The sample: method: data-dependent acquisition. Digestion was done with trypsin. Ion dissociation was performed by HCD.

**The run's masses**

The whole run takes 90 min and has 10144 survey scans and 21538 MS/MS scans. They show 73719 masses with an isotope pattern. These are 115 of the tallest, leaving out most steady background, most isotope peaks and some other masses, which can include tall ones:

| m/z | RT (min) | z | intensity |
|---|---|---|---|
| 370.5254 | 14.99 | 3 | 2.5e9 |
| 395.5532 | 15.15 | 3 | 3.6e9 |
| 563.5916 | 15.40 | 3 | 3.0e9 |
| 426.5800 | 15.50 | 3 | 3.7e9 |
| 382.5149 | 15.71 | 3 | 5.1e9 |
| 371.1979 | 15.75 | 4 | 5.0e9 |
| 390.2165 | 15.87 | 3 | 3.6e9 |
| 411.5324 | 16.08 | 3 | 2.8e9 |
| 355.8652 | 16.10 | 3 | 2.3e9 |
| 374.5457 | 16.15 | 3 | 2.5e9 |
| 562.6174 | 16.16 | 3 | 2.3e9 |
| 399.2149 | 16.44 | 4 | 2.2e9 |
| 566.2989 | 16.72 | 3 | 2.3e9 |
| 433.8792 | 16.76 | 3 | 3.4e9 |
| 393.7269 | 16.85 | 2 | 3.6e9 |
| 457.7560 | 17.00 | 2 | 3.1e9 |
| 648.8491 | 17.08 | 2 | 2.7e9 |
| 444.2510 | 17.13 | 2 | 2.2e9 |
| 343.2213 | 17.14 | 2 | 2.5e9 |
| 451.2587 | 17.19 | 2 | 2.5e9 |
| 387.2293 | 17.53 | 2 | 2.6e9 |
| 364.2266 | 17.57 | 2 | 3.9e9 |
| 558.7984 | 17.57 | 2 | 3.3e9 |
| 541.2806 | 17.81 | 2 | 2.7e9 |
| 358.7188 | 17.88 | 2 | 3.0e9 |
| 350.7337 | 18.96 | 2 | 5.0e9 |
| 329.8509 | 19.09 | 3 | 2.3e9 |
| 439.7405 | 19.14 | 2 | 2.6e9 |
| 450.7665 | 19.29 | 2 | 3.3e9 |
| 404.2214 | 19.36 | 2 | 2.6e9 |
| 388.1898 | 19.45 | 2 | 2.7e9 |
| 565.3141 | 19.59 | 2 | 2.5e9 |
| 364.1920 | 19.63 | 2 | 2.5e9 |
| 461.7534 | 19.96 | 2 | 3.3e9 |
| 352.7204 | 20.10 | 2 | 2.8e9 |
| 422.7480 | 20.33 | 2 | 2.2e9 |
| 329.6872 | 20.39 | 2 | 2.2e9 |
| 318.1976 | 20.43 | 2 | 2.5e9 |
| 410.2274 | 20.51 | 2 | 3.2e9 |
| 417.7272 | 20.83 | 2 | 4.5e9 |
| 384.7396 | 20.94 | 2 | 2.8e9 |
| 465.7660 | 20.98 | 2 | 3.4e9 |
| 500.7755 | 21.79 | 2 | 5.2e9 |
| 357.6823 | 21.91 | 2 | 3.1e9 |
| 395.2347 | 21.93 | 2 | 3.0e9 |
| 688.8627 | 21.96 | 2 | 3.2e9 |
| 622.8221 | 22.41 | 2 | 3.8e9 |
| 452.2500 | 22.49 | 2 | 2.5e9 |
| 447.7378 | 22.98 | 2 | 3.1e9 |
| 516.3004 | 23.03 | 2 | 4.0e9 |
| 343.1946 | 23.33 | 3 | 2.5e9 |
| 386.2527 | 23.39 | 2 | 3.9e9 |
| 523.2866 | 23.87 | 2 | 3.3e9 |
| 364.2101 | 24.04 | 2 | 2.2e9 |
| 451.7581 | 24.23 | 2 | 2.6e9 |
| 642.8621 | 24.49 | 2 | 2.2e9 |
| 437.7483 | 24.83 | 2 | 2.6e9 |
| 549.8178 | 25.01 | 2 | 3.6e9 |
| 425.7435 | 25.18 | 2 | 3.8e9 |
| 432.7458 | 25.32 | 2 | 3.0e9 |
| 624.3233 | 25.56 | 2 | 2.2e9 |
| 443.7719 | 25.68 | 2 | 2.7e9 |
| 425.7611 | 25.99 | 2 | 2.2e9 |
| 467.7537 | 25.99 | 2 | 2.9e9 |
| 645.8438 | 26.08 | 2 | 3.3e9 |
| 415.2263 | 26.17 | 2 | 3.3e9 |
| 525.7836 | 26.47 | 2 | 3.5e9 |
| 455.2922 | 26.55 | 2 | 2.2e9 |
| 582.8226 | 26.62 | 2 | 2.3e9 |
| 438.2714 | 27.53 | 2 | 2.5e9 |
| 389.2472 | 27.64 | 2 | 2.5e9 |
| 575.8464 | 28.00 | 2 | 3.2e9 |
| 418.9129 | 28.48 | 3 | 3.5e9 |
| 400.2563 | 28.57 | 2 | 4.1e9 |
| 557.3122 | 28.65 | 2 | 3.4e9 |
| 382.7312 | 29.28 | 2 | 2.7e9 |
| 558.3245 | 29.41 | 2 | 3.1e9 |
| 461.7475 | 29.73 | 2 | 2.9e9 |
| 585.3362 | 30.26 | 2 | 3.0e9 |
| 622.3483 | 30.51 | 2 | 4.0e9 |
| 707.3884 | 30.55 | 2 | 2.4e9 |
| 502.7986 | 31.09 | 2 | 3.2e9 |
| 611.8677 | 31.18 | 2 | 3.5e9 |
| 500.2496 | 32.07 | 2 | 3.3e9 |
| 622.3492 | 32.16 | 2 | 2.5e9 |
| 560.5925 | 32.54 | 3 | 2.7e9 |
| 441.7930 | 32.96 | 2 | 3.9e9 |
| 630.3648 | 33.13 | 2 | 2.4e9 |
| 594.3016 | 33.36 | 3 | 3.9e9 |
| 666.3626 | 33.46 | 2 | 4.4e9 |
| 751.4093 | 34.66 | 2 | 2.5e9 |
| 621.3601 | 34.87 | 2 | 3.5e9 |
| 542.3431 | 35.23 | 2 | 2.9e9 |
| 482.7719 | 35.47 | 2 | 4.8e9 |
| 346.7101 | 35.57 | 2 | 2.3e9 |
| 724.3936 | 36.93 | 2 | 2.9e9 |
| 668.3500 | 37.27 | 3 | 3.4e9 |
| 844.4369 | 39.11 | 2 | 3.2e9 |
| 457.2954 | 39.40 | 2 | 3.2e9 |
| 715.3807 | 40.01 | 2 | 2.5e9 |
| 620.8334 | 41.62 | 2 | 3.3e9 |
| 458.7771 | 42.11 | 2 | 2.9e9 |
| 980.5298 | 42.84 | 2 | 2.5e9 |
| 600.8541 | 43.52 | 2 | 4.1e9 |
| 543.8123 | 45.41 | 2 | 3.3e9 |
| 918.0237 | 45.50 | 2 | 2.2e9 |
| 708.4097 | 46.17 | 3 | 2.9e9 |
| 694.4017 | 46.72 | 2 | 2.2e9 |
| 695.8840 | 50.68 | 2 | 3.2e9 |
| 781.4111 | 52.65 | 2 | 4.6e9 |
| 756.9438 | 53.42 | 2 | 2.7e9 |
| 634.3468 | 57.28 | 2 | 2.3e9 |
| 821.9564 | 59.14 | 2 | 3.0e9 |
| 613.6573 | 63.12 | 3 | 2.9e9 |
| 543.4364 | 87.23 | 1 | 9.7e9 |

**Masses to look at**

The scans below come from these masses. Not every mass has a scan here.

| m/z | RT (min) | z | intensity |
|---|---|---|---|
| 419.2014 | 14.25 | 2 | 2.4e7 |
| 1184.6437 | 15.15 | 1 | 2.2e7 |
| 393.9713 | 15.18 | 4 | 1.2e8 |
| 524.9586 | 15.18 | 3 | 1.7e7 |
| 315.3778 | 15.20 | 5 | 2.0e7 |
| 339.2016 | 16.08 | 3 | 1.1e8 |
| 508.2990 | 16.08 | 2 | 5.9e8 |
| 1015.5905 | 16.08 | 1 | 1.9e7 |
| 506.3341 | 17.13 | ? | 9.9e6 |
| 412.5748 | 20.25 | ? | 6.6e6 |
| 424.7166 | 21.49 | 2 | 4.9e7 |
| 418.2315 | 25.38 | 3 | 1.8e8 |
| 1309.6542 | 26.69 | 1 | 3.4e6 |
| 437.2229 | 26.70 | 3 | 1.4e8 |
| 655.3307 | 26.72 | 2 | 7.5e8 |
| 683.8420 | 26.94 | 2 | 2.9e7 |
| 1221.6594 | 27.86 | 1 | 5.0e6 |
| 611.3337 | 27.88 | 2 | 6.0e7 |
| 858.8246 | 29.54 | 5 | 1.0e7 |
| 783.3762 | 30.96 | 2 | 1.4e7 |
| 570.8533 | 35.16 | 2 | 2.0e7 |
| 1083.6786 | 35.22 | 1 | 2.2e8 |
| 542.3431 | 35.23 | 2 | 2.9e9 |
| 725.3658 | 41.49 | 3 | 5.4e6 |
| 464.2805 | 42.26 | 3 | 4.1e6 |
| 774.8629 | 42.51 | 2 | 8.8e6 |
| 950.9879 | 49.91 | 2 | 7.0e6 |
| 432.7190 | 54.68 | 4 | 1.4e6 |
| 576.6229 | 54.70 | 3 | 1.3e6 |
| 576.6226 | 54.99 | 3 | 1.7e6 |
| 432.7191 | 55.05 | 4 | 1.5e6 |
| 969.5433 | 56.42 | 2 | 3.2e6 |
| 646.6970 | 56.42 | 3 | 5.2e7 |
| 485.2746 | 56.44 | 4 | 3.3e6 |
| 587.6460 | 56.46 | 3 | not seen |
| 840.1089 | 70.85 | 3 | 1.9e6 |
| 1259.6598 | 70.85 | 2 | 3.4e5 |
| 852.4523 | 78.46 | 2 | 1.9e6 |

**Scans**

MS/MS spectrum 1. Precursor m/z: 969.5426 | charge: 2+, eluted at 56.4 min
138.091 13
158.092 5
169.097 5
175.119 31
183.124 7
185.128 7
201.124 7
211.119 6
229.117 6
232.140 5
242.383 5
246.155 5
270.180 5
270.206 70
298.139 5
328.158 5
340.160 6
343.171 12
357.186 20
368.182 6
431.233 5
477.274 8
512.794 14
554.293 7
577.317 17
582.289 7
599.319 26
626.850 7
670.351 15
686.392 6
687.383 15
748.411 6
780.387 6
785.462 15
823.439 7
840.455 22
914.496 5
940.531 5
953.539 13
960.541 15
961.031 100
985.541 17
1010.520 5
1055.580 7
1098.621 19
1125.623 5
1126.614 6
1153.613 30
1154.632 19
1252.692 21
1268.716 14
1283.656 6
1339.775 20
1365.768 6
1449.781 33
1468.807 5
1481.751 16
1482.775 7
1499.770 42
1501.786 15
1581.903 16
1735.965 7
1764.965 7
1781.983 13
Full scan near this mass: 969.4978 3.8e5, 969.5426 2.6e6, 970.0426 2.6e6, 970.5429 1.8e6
Peptide matches:
1. RAELEAK(+42.01)LAEVLAAANAR	90%
What each peak is:
mz,ion
158.09,y1-NH3
175.12,y1
185.13,int(LA)
201.12,int(EV-CO)
211.12,b2-NH3
229.12,int(EV)
246.16,y2
328.16,int(AAAN)
340.16,b3-NH3
343.17,y3-NH3
357.19,b3
431.23,y4
512.79,b9++
577.32,b10++
582.29,b5-NH3
599.32,b5
626.85,b11++
670.35,b6
686.39,y7
785.46,y8
823.44,b7-NH3
840.46,b7
914.50,y9
953.54,b8
960.54,prec-H2O++
961.03,prec-NH3++
985.54,y10
1098.62,y11
1125.62,a10
1153.61,b10
1252.69,b11
1268.72,y12
1339.78,y13
1365.77,b12
1468.81,y14
1581.90,y15
1764.97,y17-NH3
1781.98,y17

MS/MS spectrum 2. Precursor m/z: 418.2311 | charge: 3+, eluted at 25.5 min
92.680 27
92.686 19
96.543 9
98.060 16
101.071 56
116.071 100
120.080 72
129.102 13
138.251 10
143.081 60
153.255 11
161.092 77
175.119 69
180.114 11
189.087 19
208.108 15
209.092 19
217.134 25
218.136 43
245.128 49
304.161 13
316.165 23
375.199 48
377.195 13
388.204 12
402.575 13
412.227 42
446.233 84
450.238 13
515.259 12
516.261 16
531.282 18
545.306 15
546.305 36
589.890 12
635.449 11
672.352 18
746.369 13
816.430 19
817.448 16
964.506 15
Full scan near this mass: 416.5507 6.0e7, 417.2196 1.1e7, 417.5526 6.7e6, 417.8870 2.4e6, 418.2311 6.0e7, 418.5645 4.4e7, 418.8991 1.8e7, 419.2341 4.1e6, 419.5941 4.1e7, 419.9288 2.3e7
Peptide matches: unassigned

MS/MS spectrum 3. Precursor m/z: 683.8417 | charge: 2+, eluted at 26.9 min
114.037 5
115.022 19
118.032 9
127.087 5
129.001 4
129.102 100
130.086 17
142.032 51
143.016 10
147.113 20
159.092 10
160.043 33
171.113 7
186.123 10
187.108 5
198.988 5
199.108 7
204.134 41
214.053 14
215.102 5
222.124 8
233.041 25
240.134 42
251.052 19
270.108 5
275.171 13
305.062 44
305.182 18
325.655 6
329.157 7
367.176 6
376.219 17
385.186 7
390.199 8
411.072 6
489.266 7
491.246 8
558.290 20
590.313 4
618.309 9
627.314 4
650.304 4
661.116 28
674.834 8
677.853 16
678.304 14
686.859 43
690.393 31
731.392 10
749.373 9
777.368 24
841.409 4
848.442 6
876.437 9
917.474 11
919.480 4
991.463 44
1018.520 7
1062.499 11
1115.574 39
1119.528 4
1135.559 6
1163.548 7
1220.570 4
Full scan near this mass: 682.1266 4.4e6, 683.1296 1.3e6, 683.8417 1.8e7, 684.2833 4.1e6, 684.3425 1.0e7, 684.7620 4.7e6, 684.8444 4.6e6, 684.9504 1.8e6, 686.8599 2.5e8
Peptide matches:
1. RD(+57.02)WYVVDATGK	40%
2. (+57.02)-RDWYVVDATGK	25%
3. something unlisted	35%
Same sequence; the site is what is uncertain.
What each peak is (top candidate):
mz,ion
129.10,y1-H2O
130.09,y1-NH3
147.11,y1
159.09,Imm-W
186.12,y2-H2O
187.11,y2-NH3
204.13,y2
305.18,y3
329.16,b2
376.22,y4
491.25,y5
590.31,y6
650.30,a4
674.83,prec-H2O++
678.30,b4
749.37,a5
777.37,b5
848.44,a6
876.44,b6
991.46,b7
1062.50,b8
1135.56,a9
1163.55,b9
1220.57,b10

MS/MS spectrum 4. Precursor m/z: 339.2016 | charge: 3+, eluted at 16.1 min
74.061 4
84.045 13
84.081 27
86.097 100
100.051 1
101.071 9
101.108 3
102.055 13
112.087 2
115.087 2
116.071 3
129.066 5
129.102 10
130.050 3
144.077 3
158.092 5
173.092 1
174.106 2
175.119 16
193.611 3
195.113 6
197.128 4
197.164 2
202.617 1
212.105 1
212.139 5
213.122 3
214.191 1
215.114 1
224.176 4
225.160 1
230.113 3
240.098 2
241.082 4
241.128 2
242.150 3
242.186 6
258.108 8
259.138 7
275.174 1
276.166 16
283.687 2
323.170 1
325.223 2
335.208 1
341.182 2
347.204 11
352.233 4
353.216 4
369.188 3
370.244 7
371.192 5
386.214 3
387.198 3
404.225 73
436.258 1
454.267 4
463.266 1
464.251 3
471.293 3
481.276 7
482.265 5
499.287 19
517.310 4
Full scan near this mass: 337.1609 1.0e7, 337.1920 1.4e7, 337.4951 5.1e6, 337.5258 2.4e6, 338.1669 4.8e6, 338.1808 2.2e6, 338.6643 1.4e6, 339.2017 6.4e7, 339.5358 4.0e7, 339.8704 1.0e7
Peptide matches:
1. KLQELGATR	99%
What each peak is:
mz,ion
74.06,Imm-T
84.05,Imm-E-H2O
84.08,Imm-K-NH3
86.10,Imm-L/I
101.07,Imm-Q
101.11,a1
102.06,Imm-E
112.09,Imm-R-NH3
129.07,int(GA)
158.09,y1-NH3
173.09,int(AT)
174.11,y3++
175.12,y1
193.61,y4-H2O++
202.62,y4++
212.11,int(GAT-H2O)
214.19,a2
224.18,b2-H2O
225.16,b2-NH3
230.11,int(GAT)
240.10,int(QE-H2O)
242.15,int(LQ)
242.19,b2
258.11,int(QE)
259.14,y2-NH3
276.17,y2
347.20,y3
352.23,b3-H2O
353.22,b3-NH3
370.24,b3
371.19,int(LQE)
386.21,y4-H2O
387.20,y4-NH3
404.23,y4
471.29,a4
481.28,b4-H2O
482.27,b4-NH3
499.29,b4
517.31,y5

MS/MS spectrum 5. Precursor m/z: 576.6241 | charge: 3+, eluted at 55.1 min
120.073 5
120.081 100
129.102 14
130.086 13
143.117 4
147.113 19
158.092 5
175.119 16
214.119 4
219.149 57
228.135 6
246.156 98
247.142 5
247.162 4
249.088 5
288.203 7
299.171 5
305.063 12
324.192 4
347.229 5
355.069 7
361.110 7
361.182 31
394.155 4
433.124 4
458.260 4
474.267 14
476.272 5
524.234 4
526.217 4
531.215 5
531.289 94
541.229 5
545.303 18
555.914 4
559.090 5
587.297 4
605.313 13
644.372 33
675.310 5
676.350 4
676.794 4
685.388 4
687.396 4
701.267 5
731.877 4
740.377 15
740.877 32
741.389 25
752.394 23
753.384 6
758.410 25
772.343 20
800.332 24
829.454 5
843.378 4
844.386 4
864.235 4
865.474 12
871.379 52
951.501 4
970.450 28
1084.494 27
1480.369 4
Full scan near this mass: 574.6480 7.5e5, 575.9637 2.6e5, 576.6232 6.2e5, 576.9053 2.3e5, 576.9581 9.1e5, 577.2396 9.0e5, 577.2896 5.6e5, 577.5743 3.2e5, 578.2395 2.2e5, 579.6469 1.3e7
Peptide matches:
1. FVESVDVAVNLGIDAR and an aluminium ion in place of three protons (+23.958 Da), position not fixed by the fragments	90%
What each peak is:
mz,ion
120.08,Imm-F
158.09,y1-NH3
175.12,y1
214.12,int(VN)
219.15,a2
228.14,int(NL)
246.16,y2
247.14,b2
361.18,y3
474.27,y4
531.29,y5
644.37,y6
701.27,b6
741.39,y7-NH3
758.41,y7
772.34,a7
800.33,b7
843.38,a8
844.39,a8 M+1
871.38,b8
970.45,b9
1084.49,b10

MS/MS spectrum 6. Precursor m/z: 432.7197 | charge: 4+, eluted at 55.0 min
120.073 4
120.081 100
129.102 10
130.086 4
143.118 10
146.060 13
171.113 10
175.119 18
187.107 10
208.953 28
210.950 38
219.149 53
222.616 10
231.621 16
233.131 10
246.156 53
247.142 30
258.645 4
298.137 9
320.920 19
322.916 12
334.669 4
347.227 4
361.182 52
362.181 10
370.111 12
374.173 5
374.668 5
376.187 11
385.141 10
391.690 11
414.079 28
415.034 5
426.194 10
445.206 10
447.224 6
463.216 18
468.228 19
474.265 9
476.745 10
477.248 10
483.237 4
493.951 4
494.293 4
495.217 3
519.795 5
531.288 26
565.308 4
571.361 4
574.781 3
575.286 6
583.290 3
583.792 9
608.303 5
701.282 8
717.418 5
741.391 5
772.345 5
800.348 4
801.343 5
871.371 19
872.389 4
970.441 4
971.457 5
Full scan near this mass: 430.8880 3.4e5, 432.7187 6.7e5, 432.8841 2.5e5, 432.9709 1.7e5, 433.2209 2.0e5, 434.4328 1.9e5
The same neutral mass as scan 5, in a different charge state and at about the same time. A modification may sit on another residue here, which would move the fragments between the two sites. Recurring here: scan 5's b7, b8, b9, y1, y2, y3, y4 and y5.
Peptide matches:
1. FVESVDVAVNLGIDAR with an aluminium ion in place of three protons (+23.958 Da) (unlocalised)	90%
What each peak is:
mz,ion
120.08,Imm-F
143.12,int(VA-CO)
171.11,int(VA)
175.12,y1
187.11,int(SV)
219.15,a2
246.16,y2
247.14,b2
361.18,y3
376.19,b3
445.21,b4-H2O
463.22,b4
474.27,y4
531.29,y5
574.78,y11-H2O++
575.29,y11-NH3++
583.79,y11++
701.28,b6
741.39,y7-NH3
772.35,a7
800.35,b7
871.37,b8
970.44,b9

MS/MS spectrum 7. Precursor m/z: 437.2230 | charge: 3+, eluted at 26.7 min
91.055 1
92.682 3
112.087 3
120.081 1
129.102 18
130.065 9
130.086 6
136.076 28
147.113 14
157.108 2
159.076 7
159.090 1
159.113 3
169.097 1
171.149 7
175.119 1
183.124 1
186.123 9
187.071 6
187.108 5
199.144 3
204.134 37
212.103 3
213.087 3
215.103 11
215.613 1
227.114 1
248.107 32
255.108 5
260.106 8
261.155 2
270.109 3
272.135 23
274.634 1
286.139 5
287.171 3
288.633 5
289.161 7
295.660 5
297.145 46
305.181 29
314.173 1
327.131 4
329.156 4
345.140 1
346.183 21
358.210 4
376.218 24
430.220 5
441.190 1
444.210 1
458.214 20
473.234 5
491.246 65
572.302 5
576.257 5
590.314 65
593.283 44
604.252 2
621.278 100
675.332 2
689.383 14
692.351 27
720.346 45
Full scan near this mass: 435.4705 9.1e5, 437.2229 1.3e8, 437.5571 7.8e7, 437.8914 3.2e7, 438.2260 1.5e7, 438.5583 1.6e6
Peptide matches:
1. RDWYVVDATGK	99%
What each peak is:
mz,ion
112.09,Imm-R-NH3
129.10,y1-H2O
130.09,y1-NH3
136.08,Imm-Y
147.11,y1
159.08,int(TG)
159.09,Imm-W
171.15,int(VV-CO)
186.12,y2-H2O
187.07,int(DA)
187.11,y2-NH3
199.14,int(VV)
204.13,y2
215.10,int(VD)
255.11,b2-NH3
272.14,b2
286.14,int(VDA)
287.17,y3-H2O
295.66,y6++
305.18,y3
314.17,int(VVD)
345.14,int(DATG)
358.21,y4-H2O
376.22,y4
430.22,a3
441.19,b3-NH3
458.21,b3
473.23,y5-H2O
491.25,y5
572.30,y6-H2O
590.31,y6
593.28,a4
604.25,b4-NH3
621.28,b4
689.38,y7
692.35,a5
720.35,b5

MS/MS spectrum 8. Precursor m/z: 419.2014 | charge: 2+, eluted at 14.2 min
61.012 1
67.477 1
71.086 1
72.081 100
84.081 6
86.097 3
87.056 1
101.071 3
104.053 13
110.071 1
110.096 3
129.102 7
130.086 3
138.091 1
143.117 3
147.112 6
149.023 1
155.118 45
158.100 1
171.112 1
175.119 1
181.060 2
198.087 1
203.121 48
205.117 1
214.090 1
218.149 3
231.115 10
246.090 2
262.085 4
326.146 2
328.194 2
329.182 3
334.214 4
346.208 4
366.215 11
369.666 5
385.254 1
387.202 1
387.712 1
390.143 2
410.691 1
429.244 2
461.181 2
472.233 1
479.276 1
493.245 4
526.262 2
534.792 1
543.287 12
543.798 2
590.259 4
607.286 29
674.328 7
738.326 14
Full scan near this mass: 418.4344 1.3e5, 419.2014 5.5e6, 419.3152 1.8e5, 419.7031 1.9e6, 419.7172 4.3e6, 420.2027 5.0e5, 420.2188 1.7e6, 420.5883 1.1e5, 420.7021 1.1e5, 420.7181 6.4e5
Peptide matches:
1. VMNM(+15.99)QAK	99%
What each peak is:
mz,ion
72.08,Imm-V
84.08,Imm-K-NH3
87.06,Imm-N
101.07,Imm-Q
104.05,Imm-M
129.10,y1-H2O
130.09,y1-NH3
147.11,y1
203.12,a2
218.15,y2
231.12,b2
246.09,int(MN)
262.09,int(NM(+15.99))
329.18,y3-NH3
346.21,y3
369.67,y6++
387.20,prec-CH4SO++
390.14,int(NM(+15.99)Q)
410.69,prec-NH3++
429.24,y4-CH4SO
461.18,int(NM(+15.99)QA)
493.25,y4
543.29,y5-CH4SO
590.26,y5-NH3
607.29,y5
674.33,y6-CH4SO
738.33,y6

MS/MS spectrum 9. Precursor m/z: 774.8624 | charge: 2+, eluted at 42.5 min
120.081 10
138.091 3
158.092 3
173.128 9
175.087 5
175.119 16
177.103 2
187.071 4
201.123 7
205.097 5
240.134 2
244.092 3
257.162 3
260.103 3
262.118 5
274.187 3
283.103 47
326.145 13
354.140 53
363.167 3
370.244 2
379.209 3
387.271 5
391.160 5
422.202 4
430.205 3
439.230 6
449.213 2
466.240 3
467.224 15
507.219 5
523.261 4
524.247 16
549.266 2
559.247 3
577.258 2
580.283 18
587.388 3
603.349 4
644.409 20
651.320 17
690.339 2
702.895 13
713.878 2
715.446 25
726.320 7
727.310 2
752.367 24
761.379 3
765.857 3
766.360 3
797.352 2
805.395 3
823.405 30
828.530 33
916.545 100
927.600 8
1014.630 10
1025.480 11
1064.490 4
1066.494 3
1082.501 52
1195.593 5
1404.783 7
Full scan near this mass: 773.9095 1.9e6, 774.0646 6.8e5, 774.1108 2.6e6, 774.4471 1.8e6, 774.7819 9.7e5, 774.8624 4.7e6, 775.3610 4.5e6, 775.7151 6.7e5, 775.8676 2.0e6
Peptide matches:
1. (-17.03)-QGNALGWATSGGSGFR	99%
What each peak is:
mz,ion
120.08,Imm-F
158.09,y1-NH3
175.12,y1
283.10,b3
326.15,a4
354.14,b4
379.21,y3
439.23,a5
449.21,b5-H2O
466.24,y4
467.22,b5
507.22,b6-NH3
523.26,y5
524.25,b6
580.28,y6
765.86,prec-H2O++
766.36,prec-H2O++ M+1
1025.48,y10
1064.49,y11-H2O
1082.50,y11
1195.59,y12

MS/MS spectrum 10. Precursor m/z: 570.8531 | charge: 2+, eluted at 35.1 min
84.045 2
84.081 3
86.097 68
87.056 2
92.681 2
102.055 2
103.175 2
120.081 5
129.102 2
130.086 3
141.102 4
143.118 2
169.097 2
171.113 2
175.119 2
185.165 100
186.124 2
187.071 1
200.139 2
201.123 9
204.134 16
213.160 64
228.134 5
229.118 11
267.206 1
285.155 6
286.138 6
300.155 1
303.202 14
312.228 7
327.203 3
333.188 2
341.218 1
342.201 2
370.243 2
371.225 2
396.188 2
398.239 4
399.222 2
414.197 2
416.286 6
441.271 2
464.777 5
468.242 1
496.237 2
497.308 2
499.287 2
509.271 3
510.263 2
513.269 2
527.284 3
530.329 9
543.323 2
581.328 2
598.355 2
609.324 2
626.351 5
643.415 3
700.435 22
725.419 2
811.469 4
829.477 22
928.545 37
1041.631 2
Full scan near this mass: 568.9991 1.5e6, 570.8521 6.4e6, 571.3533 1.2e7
Peptide matches: none found

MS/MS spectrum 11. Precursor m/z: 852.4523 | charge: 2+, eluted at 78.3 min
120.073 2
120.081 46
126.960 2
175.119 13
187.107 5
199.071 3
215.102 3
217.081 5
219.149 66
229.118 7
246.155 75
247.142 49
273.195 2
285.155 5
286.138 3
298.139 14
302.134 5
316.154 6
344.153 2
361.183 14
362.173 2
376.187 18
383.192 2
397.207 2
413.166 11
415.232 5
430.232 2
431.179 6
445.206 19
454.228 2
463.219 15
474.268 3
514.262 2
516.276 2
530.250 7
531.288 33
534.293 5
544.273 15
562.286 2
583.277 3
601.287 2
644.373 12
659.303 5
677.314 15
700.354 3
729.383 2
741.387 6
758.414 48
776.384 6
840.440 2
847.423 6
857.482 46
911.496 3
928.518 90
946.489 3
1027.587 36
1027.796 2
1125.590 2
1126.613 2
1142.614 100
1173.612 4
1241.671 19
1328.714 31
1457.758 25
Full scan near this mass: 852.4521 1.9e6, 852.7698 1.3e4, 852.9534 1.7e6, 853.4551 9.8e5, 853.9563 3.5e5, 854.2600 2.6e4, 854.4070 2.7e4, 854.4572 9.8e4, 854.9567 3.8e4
Compared with scan 6, the neutral mass is about 23.96 Da lighter. Shared peaks include scan 6's b2, b3, b4, y1, y2, y3, y4 and y5. Moved by the same mass: that scan's b6 to 677.31, b7 to 776.38, b8 to 847.42, b9 to 946.49.
Peptide matches:
1. FVESVDVAVNLGIDAR	99%
What each peak is:
mz,ion
120.08,Imm-F
175.12,y1
187.11,int(SV)
199.07,int(ES-H2O)
215.10,int(VD)
217.08,int(ES)
219.15,a2
229.12,int(VE)
246.16,y2
247.14,b2
285.16,int(AVN)
286.14,int(DVA)
302.13,int(SVD)
344.15,y3-NH3
361.18,y3
376.19,b3
431.18,int(ESVD)
445.21,b4-H2O
463.22,b4
474.27,y4
514.26,y5-NH3
531.29,y5
534.29,a5
544.27,b5-H2O
562.29,b5
644.37,y6
659.30,b6-H2O
677.31,b6
729.38,y14++
741.39,y7-NH3
758.41,y7
776.38,b7
847.42,b8
857.48,y8
911.50,y9-NH3
928.52,y9
946.49,b9
1027.59,y10
1125.59,y11-NH3
1142.61,y11
1173.61,b11
1241.67,y12
1328.71,y13
1457.76,y14

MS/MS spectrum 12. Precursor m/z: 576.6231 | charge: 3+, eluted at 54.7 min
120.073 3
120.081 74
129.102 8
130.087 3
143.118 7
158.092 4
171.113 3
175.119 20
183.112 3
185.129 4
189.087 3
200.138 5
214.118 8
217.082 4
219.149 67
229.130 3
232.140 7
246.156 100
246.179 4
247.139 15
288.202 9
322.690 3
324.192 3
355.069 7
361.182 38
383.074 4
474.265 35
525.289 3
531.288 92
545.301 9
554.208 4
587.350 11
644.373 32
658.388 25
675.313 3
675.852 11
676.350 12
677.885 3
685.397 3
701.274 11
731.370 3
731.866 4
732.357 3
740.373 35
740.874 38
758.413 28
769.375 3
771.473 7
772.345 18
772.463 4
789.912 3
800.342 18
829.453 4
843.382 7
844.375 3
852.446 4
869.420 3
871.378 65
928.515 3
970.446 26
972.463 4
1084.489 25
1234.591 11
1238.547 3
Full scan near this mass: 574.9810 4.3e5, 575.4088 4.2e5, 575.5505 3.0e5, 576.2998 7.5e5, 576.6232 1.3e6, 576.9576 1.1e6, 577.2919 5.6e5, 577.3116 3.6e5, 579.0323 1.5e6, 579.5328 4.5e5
Same neutral mass as scan 6, at another charge and at about the same time. Recurring here: that scan's b7, b8, b9, y1, y2, y3, y4 and y5.
Peptide matches:
1. FVESVDVAVNLGIDAR and an aluminium ion in place of three protons (+23.958 Da), position not fixed by the fragments	90%
What each peak is:
mz,ion
120.08,Imm-F
143.12,int(VA-CO)
158.09,y1-NH3
171.11,int(VA)
175.12,y1
189.09,int(ES-CO)
214.12,int(VN)
217.08,int(ES)
219.15,a2
246.16,y2
322.69,y6++
361.18,y3
474.27,y4
531.29,y5
644.37,y6
701.27,b6
732.36,y14-H2O++
758.41,y7
772.35,a7
800.34,b7
843.38,a8
871.38,b8
928.52,y9
970.45,b9
1084.49,b10

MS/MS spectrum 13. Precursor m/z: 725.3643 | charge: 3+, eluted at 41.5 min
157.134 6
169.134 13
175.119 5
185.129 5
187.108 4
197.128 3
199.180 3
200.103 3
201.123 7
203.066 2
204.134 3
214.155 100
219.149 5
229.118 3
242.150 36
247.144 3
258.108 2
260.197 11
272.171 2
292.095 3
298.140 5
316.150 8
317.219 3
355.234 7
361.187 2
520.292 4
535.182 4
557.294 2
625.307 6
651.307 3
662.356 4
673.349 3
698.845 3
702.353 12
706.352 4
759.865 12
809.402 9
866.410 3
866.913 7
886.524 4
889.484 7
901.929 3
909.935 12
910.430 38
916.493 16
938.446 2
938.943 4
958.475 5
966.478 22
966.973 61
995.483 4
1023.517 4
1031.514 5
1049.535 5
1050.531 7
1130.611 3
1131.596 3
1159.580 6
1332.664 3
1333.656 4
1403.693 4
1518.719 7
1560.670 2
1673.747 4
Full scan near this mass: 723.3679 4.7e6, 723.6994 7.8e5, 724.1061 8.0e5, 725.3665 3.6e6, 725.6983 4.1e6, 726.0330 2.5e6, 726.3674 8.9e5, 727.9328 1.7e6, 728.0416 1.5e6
Peptide matches:
1. LAGLASAADDVKDDQSQIDIK isolated at M+1	50%
2. something unlisted	50%
What each peak is:
mz,ion
157.13,a2
185.13,b2
201.12,int(ID-CO)
214.16,a3
229.12,int(ID)
242.15,b3
258.11,int(AAD)
260.20,y2
355.23,b4
702.35,y12++
759.87,y13++
909.94,y17++
910.43,y17++ M+1
966.48,y18++
966.97,y18++ M+1
1403.69,y12
1518.72,y13

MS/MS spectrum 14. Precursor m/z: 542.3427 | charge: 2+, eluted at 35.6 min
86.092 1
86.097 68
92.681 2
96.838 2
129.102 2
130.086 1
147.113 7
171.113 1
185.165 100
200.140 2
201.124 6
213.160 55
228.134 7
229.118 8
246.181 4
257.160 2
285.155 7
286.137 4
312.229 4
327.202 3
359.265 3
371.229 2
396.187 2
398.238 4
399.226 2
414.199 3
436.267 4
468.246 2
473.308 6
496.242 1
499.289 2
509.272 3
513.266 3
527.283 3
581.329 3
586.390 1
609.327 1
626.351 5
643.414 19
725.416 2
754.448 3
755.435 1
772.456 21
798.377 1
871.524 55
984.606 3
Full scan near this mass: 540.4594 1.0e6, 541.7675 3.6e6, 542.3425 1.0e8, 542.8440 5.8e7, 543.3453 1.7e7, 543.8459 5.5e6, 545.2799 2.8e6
Peptide matches:
1. VIVEGINLVK	99%
What each peak is:
mz,ion
86.10,Imm-L/I
129.10,y1-H2O
130.09,y1-NH3
147.11,y1
171.11,int(GI)
185.17,a2
200.14,int(IN-CO)
201.12,int(VE-CO)
213.16,b2
228.13,int(IN)
229.12,int(VE)
246.18,y2
285.16,int(GIN)
286.14,int(VEG)
312.23,b3
327.20,int(NLV)
359.27,y3
398.24,int(GINL)
399.23,int(IVEG)
414.20,int(EGIN)
436.27,y8++
473.31,y4
586.39,y5
643.41,y6
725.42,b7
754.45,y7-H2O
755.44,y7-NH3
772.46,y7
871.52,y8
984.61,y9

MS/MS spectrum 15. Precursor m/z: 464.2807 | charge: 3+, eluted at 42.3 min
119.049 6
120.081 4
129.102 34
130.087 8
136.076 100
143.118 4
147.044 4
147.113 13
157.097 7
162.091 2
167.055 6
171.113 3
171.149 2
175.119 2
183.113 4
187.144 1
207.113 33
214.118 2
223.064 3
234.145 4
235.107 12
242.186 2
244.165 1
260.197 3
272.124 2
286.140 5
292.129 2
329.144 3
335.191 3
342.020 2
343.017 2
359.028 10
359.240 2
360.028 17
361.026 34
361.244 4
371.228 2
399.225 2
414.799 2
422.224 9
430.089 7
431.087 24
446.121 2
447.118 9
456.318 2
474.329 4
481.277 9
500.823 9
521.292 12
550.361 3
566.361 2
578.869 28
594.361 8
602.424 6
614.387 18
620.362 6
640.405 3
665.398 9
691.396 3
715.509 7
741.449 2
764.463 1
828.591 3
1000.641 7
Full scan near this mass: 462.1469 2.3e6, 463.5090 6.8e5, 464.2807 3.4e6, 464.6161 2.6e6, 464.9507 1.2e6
Peptide matches:
1. YAGVGDIIKITIK	99%
What each peak is:
mz,ion
129.10,y1-H2O
130.09,y1-NH3
136.08,Imm-Y
147.11,y1
157.10,int(GV)
207.11,a2
214.12,int(GVG)
235.11,b2
242.19,y2-H2O
260.20,y2
272.12,int(VGD)
286.14,int(GDI)
292.13,b3
329.14,int(GVGD)
361.24,y3
399.23,int(GDII)
414.80,y7++
456.32,y4-H2O
474.33,y4
500.82,y9++
550.36,y10++
578.87,y11++
602.42,y5
614.39,y12++
715.51,y6
828.59,y7
1000.64,y9

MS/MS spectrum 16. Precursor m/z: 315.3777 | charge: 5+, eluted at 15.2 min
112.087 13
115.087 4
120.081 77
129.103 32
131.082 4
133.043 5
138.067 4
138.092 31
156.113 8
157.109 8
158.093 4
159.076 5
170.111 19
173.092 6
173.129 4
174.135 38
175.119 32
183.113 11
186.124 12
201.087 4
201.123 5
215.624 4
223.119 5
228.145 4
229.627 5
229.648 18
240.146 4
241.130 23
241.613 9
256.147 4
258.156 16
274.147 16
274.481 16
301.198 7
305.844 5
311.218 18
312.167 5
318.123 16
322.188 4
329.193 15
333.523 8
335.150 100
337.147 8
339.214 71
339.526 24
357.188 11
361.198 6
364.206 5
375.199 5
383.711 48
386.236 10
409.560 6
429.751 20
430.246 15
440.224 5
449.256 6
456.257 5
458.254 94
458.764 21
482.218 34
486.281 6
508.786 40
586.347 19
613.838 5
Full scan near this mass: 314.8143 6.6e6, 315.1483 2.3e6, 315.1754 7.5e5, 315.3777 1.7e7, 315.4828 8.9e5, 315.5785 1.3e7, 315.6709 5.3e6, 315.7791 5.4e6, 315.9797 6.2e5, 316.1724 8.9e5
Peptide matches:
1. TRAEVTGSGKKPWR	99%
What each peak is:
mz,ion
112.09,Imm-R-NH3
157.11,y1-H2O
158.09,y1-NH3
175.12,y1
229.63,y3++
240.15,b2-H2O
241.13,b2-NH3
258.16,b2
301.20,a3
305.84,y8+++
312.17,b3-NH3
329.19,b3
339.53,y9+++
357.19,int(RAE)
361.20,y2
386.24,y6++
429.75,y7++
440.22,b4-H2O
449.26,y8-H2O++
456.26,int(RAEV)
458.25,y3
508.79,y9++
586.35,y4
613.84,y11-H2O++

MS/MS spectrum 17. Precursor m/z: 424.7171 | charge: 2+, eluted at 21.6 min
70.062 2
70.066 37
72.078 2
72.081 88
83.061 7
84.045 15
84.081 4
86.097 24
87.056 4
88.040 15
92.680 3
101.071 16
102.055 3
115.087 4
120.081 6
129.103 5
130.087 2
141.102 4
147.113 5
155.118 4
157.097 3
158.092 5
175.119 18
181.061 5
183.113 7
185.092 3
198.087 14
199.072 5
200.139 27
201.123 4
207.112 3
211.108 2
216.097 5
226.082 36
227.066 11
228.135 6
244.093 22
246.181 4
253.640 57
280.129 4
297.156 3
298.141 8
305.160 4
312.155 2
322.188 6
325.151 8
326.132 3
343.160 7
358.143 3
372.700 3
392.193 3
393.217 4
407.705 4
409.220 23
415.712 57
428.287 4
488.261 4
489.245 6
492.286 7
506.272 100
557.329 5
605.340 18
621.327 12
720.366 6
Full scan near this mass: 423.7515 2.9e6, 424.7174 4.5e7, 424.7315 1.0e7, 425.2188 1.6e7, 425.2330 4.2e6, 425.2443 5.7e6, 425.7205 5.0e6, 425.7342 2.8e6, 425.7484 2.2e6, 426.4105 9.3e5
Peptide matches:
1. QDVPSFR	99%
What each peak is:
mz,ion
70.07,Imm-P
72.08,Imm-V
84.05,Imm-Q-NH3
88.04,Imm-D
101.07,a1
120.08,Imm-F
157.10,int(PS-CO)
158.09,y1-NH3
175.12,y1
185.09,int(PS)
216.10,a2
226.08,b2-H2O
227.07,b2-NH3
244.09,b2
253.64,y4++
305.16,y2-NH3
312.16,int(DVP)
322.19,y2
325.15,b3-H2O
326.13,b3-NH3
343.16,b3
392.19,y3-NH3
409.22,y3
415.71,prec-H2O++
488.26,y4-H2O
489.25,y4-NH3
506.27,y4
605.34,y5
720.37,y6

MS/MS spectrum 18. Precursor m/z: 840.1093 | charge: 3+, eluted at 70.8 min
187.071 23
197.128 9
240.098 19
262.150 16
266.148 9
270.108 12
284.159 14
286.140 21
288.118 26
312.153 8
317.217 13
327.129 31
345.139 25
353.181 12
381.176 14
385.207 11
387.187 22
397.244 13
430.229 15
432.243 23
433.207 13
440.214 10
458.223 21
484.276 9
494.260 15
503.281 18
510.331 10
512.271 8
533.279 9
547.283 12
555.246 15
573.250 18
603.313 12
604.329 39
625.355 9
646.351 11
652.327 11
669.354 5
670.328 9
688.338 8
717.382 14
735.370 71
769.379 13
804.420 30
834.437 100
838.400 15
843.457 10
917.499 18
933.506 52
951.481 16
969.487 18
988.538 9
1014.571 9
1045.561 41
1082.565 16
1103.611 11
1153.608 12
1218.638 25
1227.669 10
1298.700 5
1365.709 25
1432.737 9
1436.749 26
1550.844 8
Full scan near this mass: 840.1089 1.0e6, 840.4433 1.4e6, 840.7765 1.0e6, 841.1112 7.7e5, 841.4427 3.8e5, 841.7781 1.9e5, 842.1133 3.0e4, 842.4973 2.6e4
Peptide matches:
1. DATGIDPVSLIAFDK(+42.01)VVMTADAVK	90%
What each peak is:
mz,ion
187.07,b2
197.13,int(PV)
266.15,int(PVS-H2O)
270.11,b3-H2O
284.16,int(PVS)
286.14,int(DK(+42.01))
288.12,b3
312.15,int(DPV)
317.22,y3
327.13,b4-H2O
345.14,b4
385.21,int(DK(+42.01)V)
387.19,int(TGID)
397.24,int(PVSL)
430.23,a5
432.24,y4
433.21,int(FDK(+42.01))
440.21,b5-H2O
458.22,b5
484.28,int(DK(+42.01)VV)
503.28,y5
510.33,int(PVSLI)
555.25,b6-H2O
573.25,b6
604.33,y6
735.37,y7
769.38,b8
834.44,y8
838.40,b9-H2O
933.51,y9
951.48,b10-H2O
969.49,b10
1082.57,b11
1103.61,y10
1153.61,b12
1218.64,y11
1365.71,y12
1436.75,y13

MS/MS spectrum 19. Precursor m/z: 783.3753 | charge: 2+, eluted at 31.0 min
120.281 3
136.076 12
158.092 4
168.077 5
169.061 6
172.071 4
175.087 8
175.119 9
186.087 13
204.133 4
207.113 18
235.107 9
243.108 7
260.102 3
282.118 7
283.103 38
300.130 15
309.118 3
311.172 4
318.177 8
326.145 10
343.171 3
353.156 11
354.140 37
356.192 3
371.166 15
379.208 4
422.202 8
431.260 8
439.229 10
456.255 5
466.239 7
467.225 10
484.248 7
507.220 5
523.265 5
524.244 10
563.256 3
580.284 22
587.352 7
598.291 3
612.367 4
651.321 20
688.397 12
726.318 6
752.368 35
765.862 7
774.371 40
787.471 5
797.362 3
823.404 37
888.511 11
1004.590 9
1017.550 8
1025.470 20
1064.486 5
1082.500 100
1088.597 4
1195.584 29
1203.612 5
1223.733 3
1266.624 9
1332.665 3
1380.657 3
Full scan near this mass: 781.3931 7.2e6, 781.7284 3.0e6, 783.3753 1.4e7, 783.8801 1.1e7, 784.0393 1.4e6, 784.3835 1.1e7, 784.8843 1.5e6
Compared with scan 9, the neutral mass is about 17.03 Da heavier. The peaks in common include scan 9's y1, y3, y4, y5, y6, y10, y11 and y12. Shifted by that mass: that scan's b3 to 300.13, b4 to 371.17, b5 to 484.25.
Peptide matches:
1. QGNALGWATSGGSGFR	99%
What each peak is:
mz,ion
158.09,a2
168.08,b2-H2O
169.06,b2-NH3
172.07,int(GN)
175.12,y1
186.09,b2
243.11,int(GNA)
282.12,b3-H2O
283.10,b3-NH3
300.13,b3
343.17,a4
353.16,b4-H2O
354.14,b4-NH3
356.19,int(GNAL)
371.17,b4
379.21,y3
456.26,a5
466.24,y4
467.23,b5-NH3
484.25,b5
523.27,y5
524.24,b6-NH3
563.26,y6-NH3
580.28,y6
598.29,y12++
774.37,prec-H2O++
1025.47,y10
1064.49,y11-H2O
1082.50,y11
1195.58,y12
1266.62,y13
1380.66,y14
Probable co-eluting peptide: AYEDAETVTGVINGK (2+), giving y2 204.13, b2 235.11, y3 318.18, y4 431.26, y6 587.35, y7 688.40, y8 787.47, y9 888.51, y10 1017.55, y11 1088.60, y12 1203.61, y13 1332.67

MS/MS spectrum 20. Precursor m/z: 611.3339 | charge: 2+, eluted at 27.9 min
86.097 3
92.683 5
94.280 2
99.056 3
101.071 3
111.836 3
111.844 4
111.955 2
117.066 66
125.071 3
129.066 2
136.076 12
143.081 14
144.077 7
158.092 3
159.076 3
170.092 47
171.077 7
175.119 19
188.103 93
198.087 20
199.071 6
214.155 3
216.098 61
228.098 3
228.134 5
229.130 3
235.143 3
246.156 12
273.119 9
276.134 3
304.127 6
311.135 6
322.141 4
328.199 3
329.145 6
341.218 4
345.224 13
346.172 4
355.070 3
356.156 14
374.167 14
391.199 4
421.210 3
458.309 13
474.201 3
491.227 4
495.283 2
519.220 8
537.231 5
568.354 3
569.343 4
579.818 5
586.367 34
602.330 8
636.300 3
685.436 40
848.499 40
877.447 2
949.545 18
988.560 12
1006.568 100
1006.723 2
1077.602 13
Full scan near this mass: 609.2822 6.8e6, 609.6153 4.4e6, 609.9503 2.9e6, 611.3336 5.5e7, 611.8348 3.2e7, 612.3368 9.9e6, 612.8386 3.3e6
Peptide matches:
1. (+57.02)-SAGTYVQIVAR	85%
2. something unlisted	15%
What each peak is:
mz,ion
86.10,Imm-L/I
101.07,Imm-Q
117.07,a1
129.07,int(AG)
136.08,Imm-Y
158.09,y1-NH3
159.08,int(GT)
175.12,y1
188.10,a2
198.09,b2-H2O
216.10,b2
228.13,int(VQ)
229.13,y2-NH3
246.16,y2
273.12,b3
304.13,int(GTY-H2O)
322.14,int(GTY)
328.20,y3-NH3
341.22,int(VQI)
345.22,y3
346.17,a4
356.16,b4-H2O
374.17,b4
391.20,int(YVQ)
421.21,int(GTYV)
458.31,y4
519.22,b5-H2O
537.23,b5
569.34,y5-NH3
586.37,y5
602.33,prec-H2O++
636.30,b6
685.44,y6
848.50,y7
877.45,b8
949.55,y8
988.56,y9-H2O
1006.57,y9
1077.60,y10

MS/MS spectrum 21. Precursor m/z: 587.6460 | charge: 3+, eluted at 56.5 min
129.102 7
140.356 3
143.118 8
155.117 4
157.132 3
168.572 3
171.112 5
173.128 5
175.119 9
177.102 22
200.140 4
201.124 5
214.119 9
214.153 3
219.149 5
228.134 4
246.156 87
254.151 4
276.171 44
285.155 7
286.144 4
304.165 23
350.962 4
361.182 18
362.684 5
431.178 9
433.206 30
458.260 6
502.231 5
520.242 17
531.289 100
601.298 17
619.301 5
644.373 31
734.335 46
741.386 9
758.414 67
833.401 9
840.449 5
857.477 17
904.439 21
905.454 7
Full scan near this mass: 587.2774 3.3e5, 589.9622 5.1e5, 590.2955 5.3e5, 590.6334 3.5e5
Compared with scan 11, this peptide measures about 57.03 Da heavier. The peaks in common include scan 11's y1, y2, y3, y5, y6, y7 and y8. Shifted by that mass: scan 11's b2 to 304.17, b3 to 433.21, b4 to 520.24, b5 to 619.30, b6 to 734.34.
Peptide matches:
1. (+57.02)-FVESVDVAVNLGIDAR	75%
2. something unlisted	25%
What each peak is:
mz,ion
143.12,int(VA-CO)
171.11,int(VA)
175.12,y1
177.10,a1
200.14,int(NL-CO)
214.12,int(VN)
228.13,int(NL)
246.16,y2
276.17,a2
285.16,int(AVN)
304.17,b2
361.18,y3
431.18,int(ESVD)
433.21,b3
502.23,b4-H2O
520.24,b4
531.29,y5
601.30,b5-H2O
619.30,b5
644.37,y6
734.34,b6
741.39,y7-NH3
758.41,y7
833.40,b7
840.45,y8-NH3
857.48,y8
904.44,b8

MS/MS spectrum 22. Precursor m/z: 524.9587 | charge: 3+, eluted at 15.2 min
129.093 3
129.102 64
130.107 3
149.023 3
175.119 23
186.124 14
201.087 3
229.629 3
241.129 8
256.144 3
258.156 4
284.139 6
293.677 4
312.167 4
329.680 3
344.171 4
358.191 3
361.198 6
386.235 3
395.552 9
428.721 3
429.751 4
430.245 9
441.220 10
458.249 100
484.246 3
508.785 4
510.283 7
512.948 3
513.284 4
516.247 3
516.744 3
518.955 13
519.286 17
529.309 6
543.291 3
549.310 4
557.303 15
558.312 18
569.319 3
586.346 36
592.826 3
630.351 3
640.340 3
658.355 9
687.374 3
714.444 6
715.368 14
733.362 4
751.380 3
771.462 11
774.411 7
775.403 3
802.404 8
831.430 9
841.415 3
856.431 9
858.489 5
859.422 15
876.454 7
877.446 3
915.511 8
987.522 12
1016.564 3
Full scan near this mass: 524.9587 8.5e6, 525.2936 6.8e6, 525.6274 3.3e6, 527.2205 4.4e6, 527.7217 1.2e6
Same neutral mass as scan 16, at another charge and at about the same time. The peaks in common include that scan's y1, y2, y3, y3++, y4, y6++, y7++ and y9++.
Peptide matches:
1. TRAEVTGSGKKPWR	99%
What each peak is:
mz,ion
175.12,y1
186.12,int(GK)
201.09,int(AE)
229.63,y3++
241.13,b2-NH3
256.14,int(PW-CO)
258.16,b2
284.14,int(PW)
293.68,y4++
312.17,b3-NH3
329.68,b6++
344.17,y2-NH3
358.19,b7++
361.20,y2
386.24,y6++
429.75,y7++
441.22,y3-NH3
458.25,y3
508.79,y9++
518.96,prec-H2O+++
519.29,prec-NH3+++
529.31,a5
549.31,b11-H2O++
557.30,b5
558.31,b11++
569.32,y4-NH3
586.35,y4
640.34,b6-H2O
658.36,b6
687.37,a7
714.44,y5
715.37,b7
771.46,y6
774.41,a8
802.40,b8
831.43,a9
841.42,b9-H2O
858.49,y7
859.42,b9
915.51,y8
987.52,b10
1016.56,y9

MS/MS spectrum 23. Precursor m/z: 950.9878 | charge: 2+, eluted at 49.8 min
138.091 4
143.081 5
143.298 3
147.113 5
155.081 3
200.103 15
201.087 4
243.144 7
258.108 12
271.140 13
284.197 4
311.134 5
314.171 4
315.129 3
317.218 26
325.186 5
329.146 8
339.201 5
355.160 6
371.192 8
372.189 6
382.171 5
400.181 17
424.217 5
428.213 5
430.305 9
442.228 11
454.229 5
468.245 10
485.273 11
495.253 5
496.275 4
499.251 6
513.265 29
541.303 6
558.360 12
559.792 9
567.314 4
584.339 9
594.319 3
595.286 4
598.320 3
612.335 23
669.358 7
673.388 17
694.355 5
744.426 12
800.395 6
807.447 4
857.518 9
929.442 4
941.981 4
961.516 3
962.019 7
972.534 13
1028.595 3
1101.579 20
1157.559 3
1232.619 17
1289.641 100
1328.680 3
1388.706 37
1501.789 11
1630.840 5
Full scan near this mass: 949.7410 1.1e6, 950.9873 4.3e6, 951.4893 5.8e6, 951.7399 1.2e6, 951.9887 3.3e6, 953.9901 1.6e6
Peptide matches:
1. AAGAELVGMEDLADQIK(+42.01)K	90%
What each peak is:
mz,ion
143.08,b2
147.11,y1
200.10,b3
201.09,int(AE)
243.14,a4
258.11,int(GAE)
271.14,b4
284.20,int(IK(+42.01))
314.17,int(AEL)
315.13,int(ADQ)
317.22,y2
329.15,int(AGAE)
371.19,int(GAEL)
372.19,a5
382.17,b5-H2O
400.18,b5
428.21,int(LADQ)
430.31,y3
485.27,a6
495.25,b6-H2O
513.27,b6
558.36,y4
584.34,a7
594.32,b7-H2O
612.34,b7
669.36,b8
673.39,y5
744.43,y6
800.40,b9
857.52,y7
929.44,b10
941.98,prec-H2O++
972.53,y8
1101.58,y9
1157.56,b12
1232.62,y10
1289.64,y11
1388.71,y12
1501.79,y13
1630.84,y14

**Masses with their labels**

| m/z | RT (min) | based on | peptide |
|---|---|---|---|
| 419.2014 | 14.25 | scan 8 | VMNM(+15.99)QAK |
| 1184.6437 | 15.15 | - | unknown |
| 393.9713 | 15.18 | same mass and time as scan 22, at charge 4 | TRAEVTGSGKKPWR |
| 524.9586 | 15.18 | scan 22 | TRAEVTGSGKKPWR |
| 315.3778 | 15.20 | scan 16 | TRAEVTGSGKKPWR |
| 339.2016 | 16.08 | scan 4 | KLQELGATR |
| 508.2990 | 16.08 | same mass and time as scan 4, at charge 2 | KLQELGATR |
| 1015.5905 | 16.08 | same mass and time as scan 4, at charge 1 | KLQELGATR |
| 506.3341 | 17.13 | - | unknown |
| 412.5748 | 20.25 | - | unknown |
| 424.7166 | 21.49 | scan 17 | QDVPSFR |
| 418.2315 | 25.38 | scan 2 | unknown |
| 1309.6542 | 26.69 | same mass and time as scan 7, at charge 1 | RDWYVVDATGK |
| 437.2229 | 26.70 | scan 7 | RDWYVVDATGK |
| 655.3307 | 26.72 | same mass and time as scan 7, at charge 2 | RDWYVVDATGK |
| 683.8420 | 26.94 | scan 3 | RD(+57.02)WYVVDATGK (only a guess) |
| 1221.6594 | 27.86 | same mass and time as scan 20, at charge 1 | (+57.02)-SAGTYVQIVAR |
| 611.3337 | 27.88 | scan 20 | (+57.02)-SAGTYVQIVAR |
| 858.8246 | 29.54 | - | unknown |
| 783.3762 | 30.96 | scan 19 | QGNALGWATSGGSGFR |
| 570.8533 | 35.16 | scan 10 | unknown |
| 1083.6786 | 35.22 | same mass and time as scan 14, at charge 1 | VIVEGINLVK |
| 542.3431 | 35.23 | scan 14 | VIVEGINLVK |
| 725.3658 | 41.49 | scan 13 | LAGLASAADDVKDDQSQIDIK isolated at M+1 (uncertain) |
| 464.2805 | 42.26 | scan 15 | YAGVGDIIKITIK |
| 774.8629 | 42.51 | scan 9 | (-17.03)-QGNALGWATSGGSGFR |
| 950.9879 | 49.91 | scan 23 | AAGAELVGMEDLADQIK(+42.01)K |
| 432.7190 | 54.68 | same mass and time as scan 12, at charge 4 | FVESVDVAVNLGIDAR plus an aluminium ion in place of three protons (+23.958 Da), site not determined |
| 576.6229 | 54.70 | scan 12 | FVESVDVAVNLGIDAR and an aluminium ion in place of three protons (+23.958 Da), position not fixed by the fragments |
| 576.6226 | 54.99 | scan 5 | FVESVDVAVNLGIDAR with an aluminium ion in place of three protons (+23.958 Da); the site is not settled |
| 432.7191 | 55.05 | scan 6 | FVESVDVAVNLGIDAR plus an aluminium ion in place of three protons (+23.958 Da), site not determined |
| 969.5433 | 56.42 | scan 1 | RAELEAK(+42.01)LAEVLAAANAR |
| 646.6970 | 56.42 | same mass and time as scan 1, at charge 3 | RAELEAK(+42.01)LAEVLAAANAR |
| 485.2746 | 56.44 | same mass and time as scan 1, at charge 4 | RAELEAK(+42.01)LAEVLAAANAR |
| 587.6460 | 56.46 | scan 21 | (+57.02)-FVESVDVAVNLGIDAR (uncertain) |
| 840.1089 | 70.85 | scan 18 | DATGIDPVSLIAFDK(+42.01)VVMTADAVK |
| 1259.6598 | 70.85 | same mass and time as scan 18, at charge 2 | DATGIDPVSLIAFDK(+42.01)VVMTADAVK |
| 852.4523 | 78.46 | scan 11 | FVESVDVAVNLGIDAR |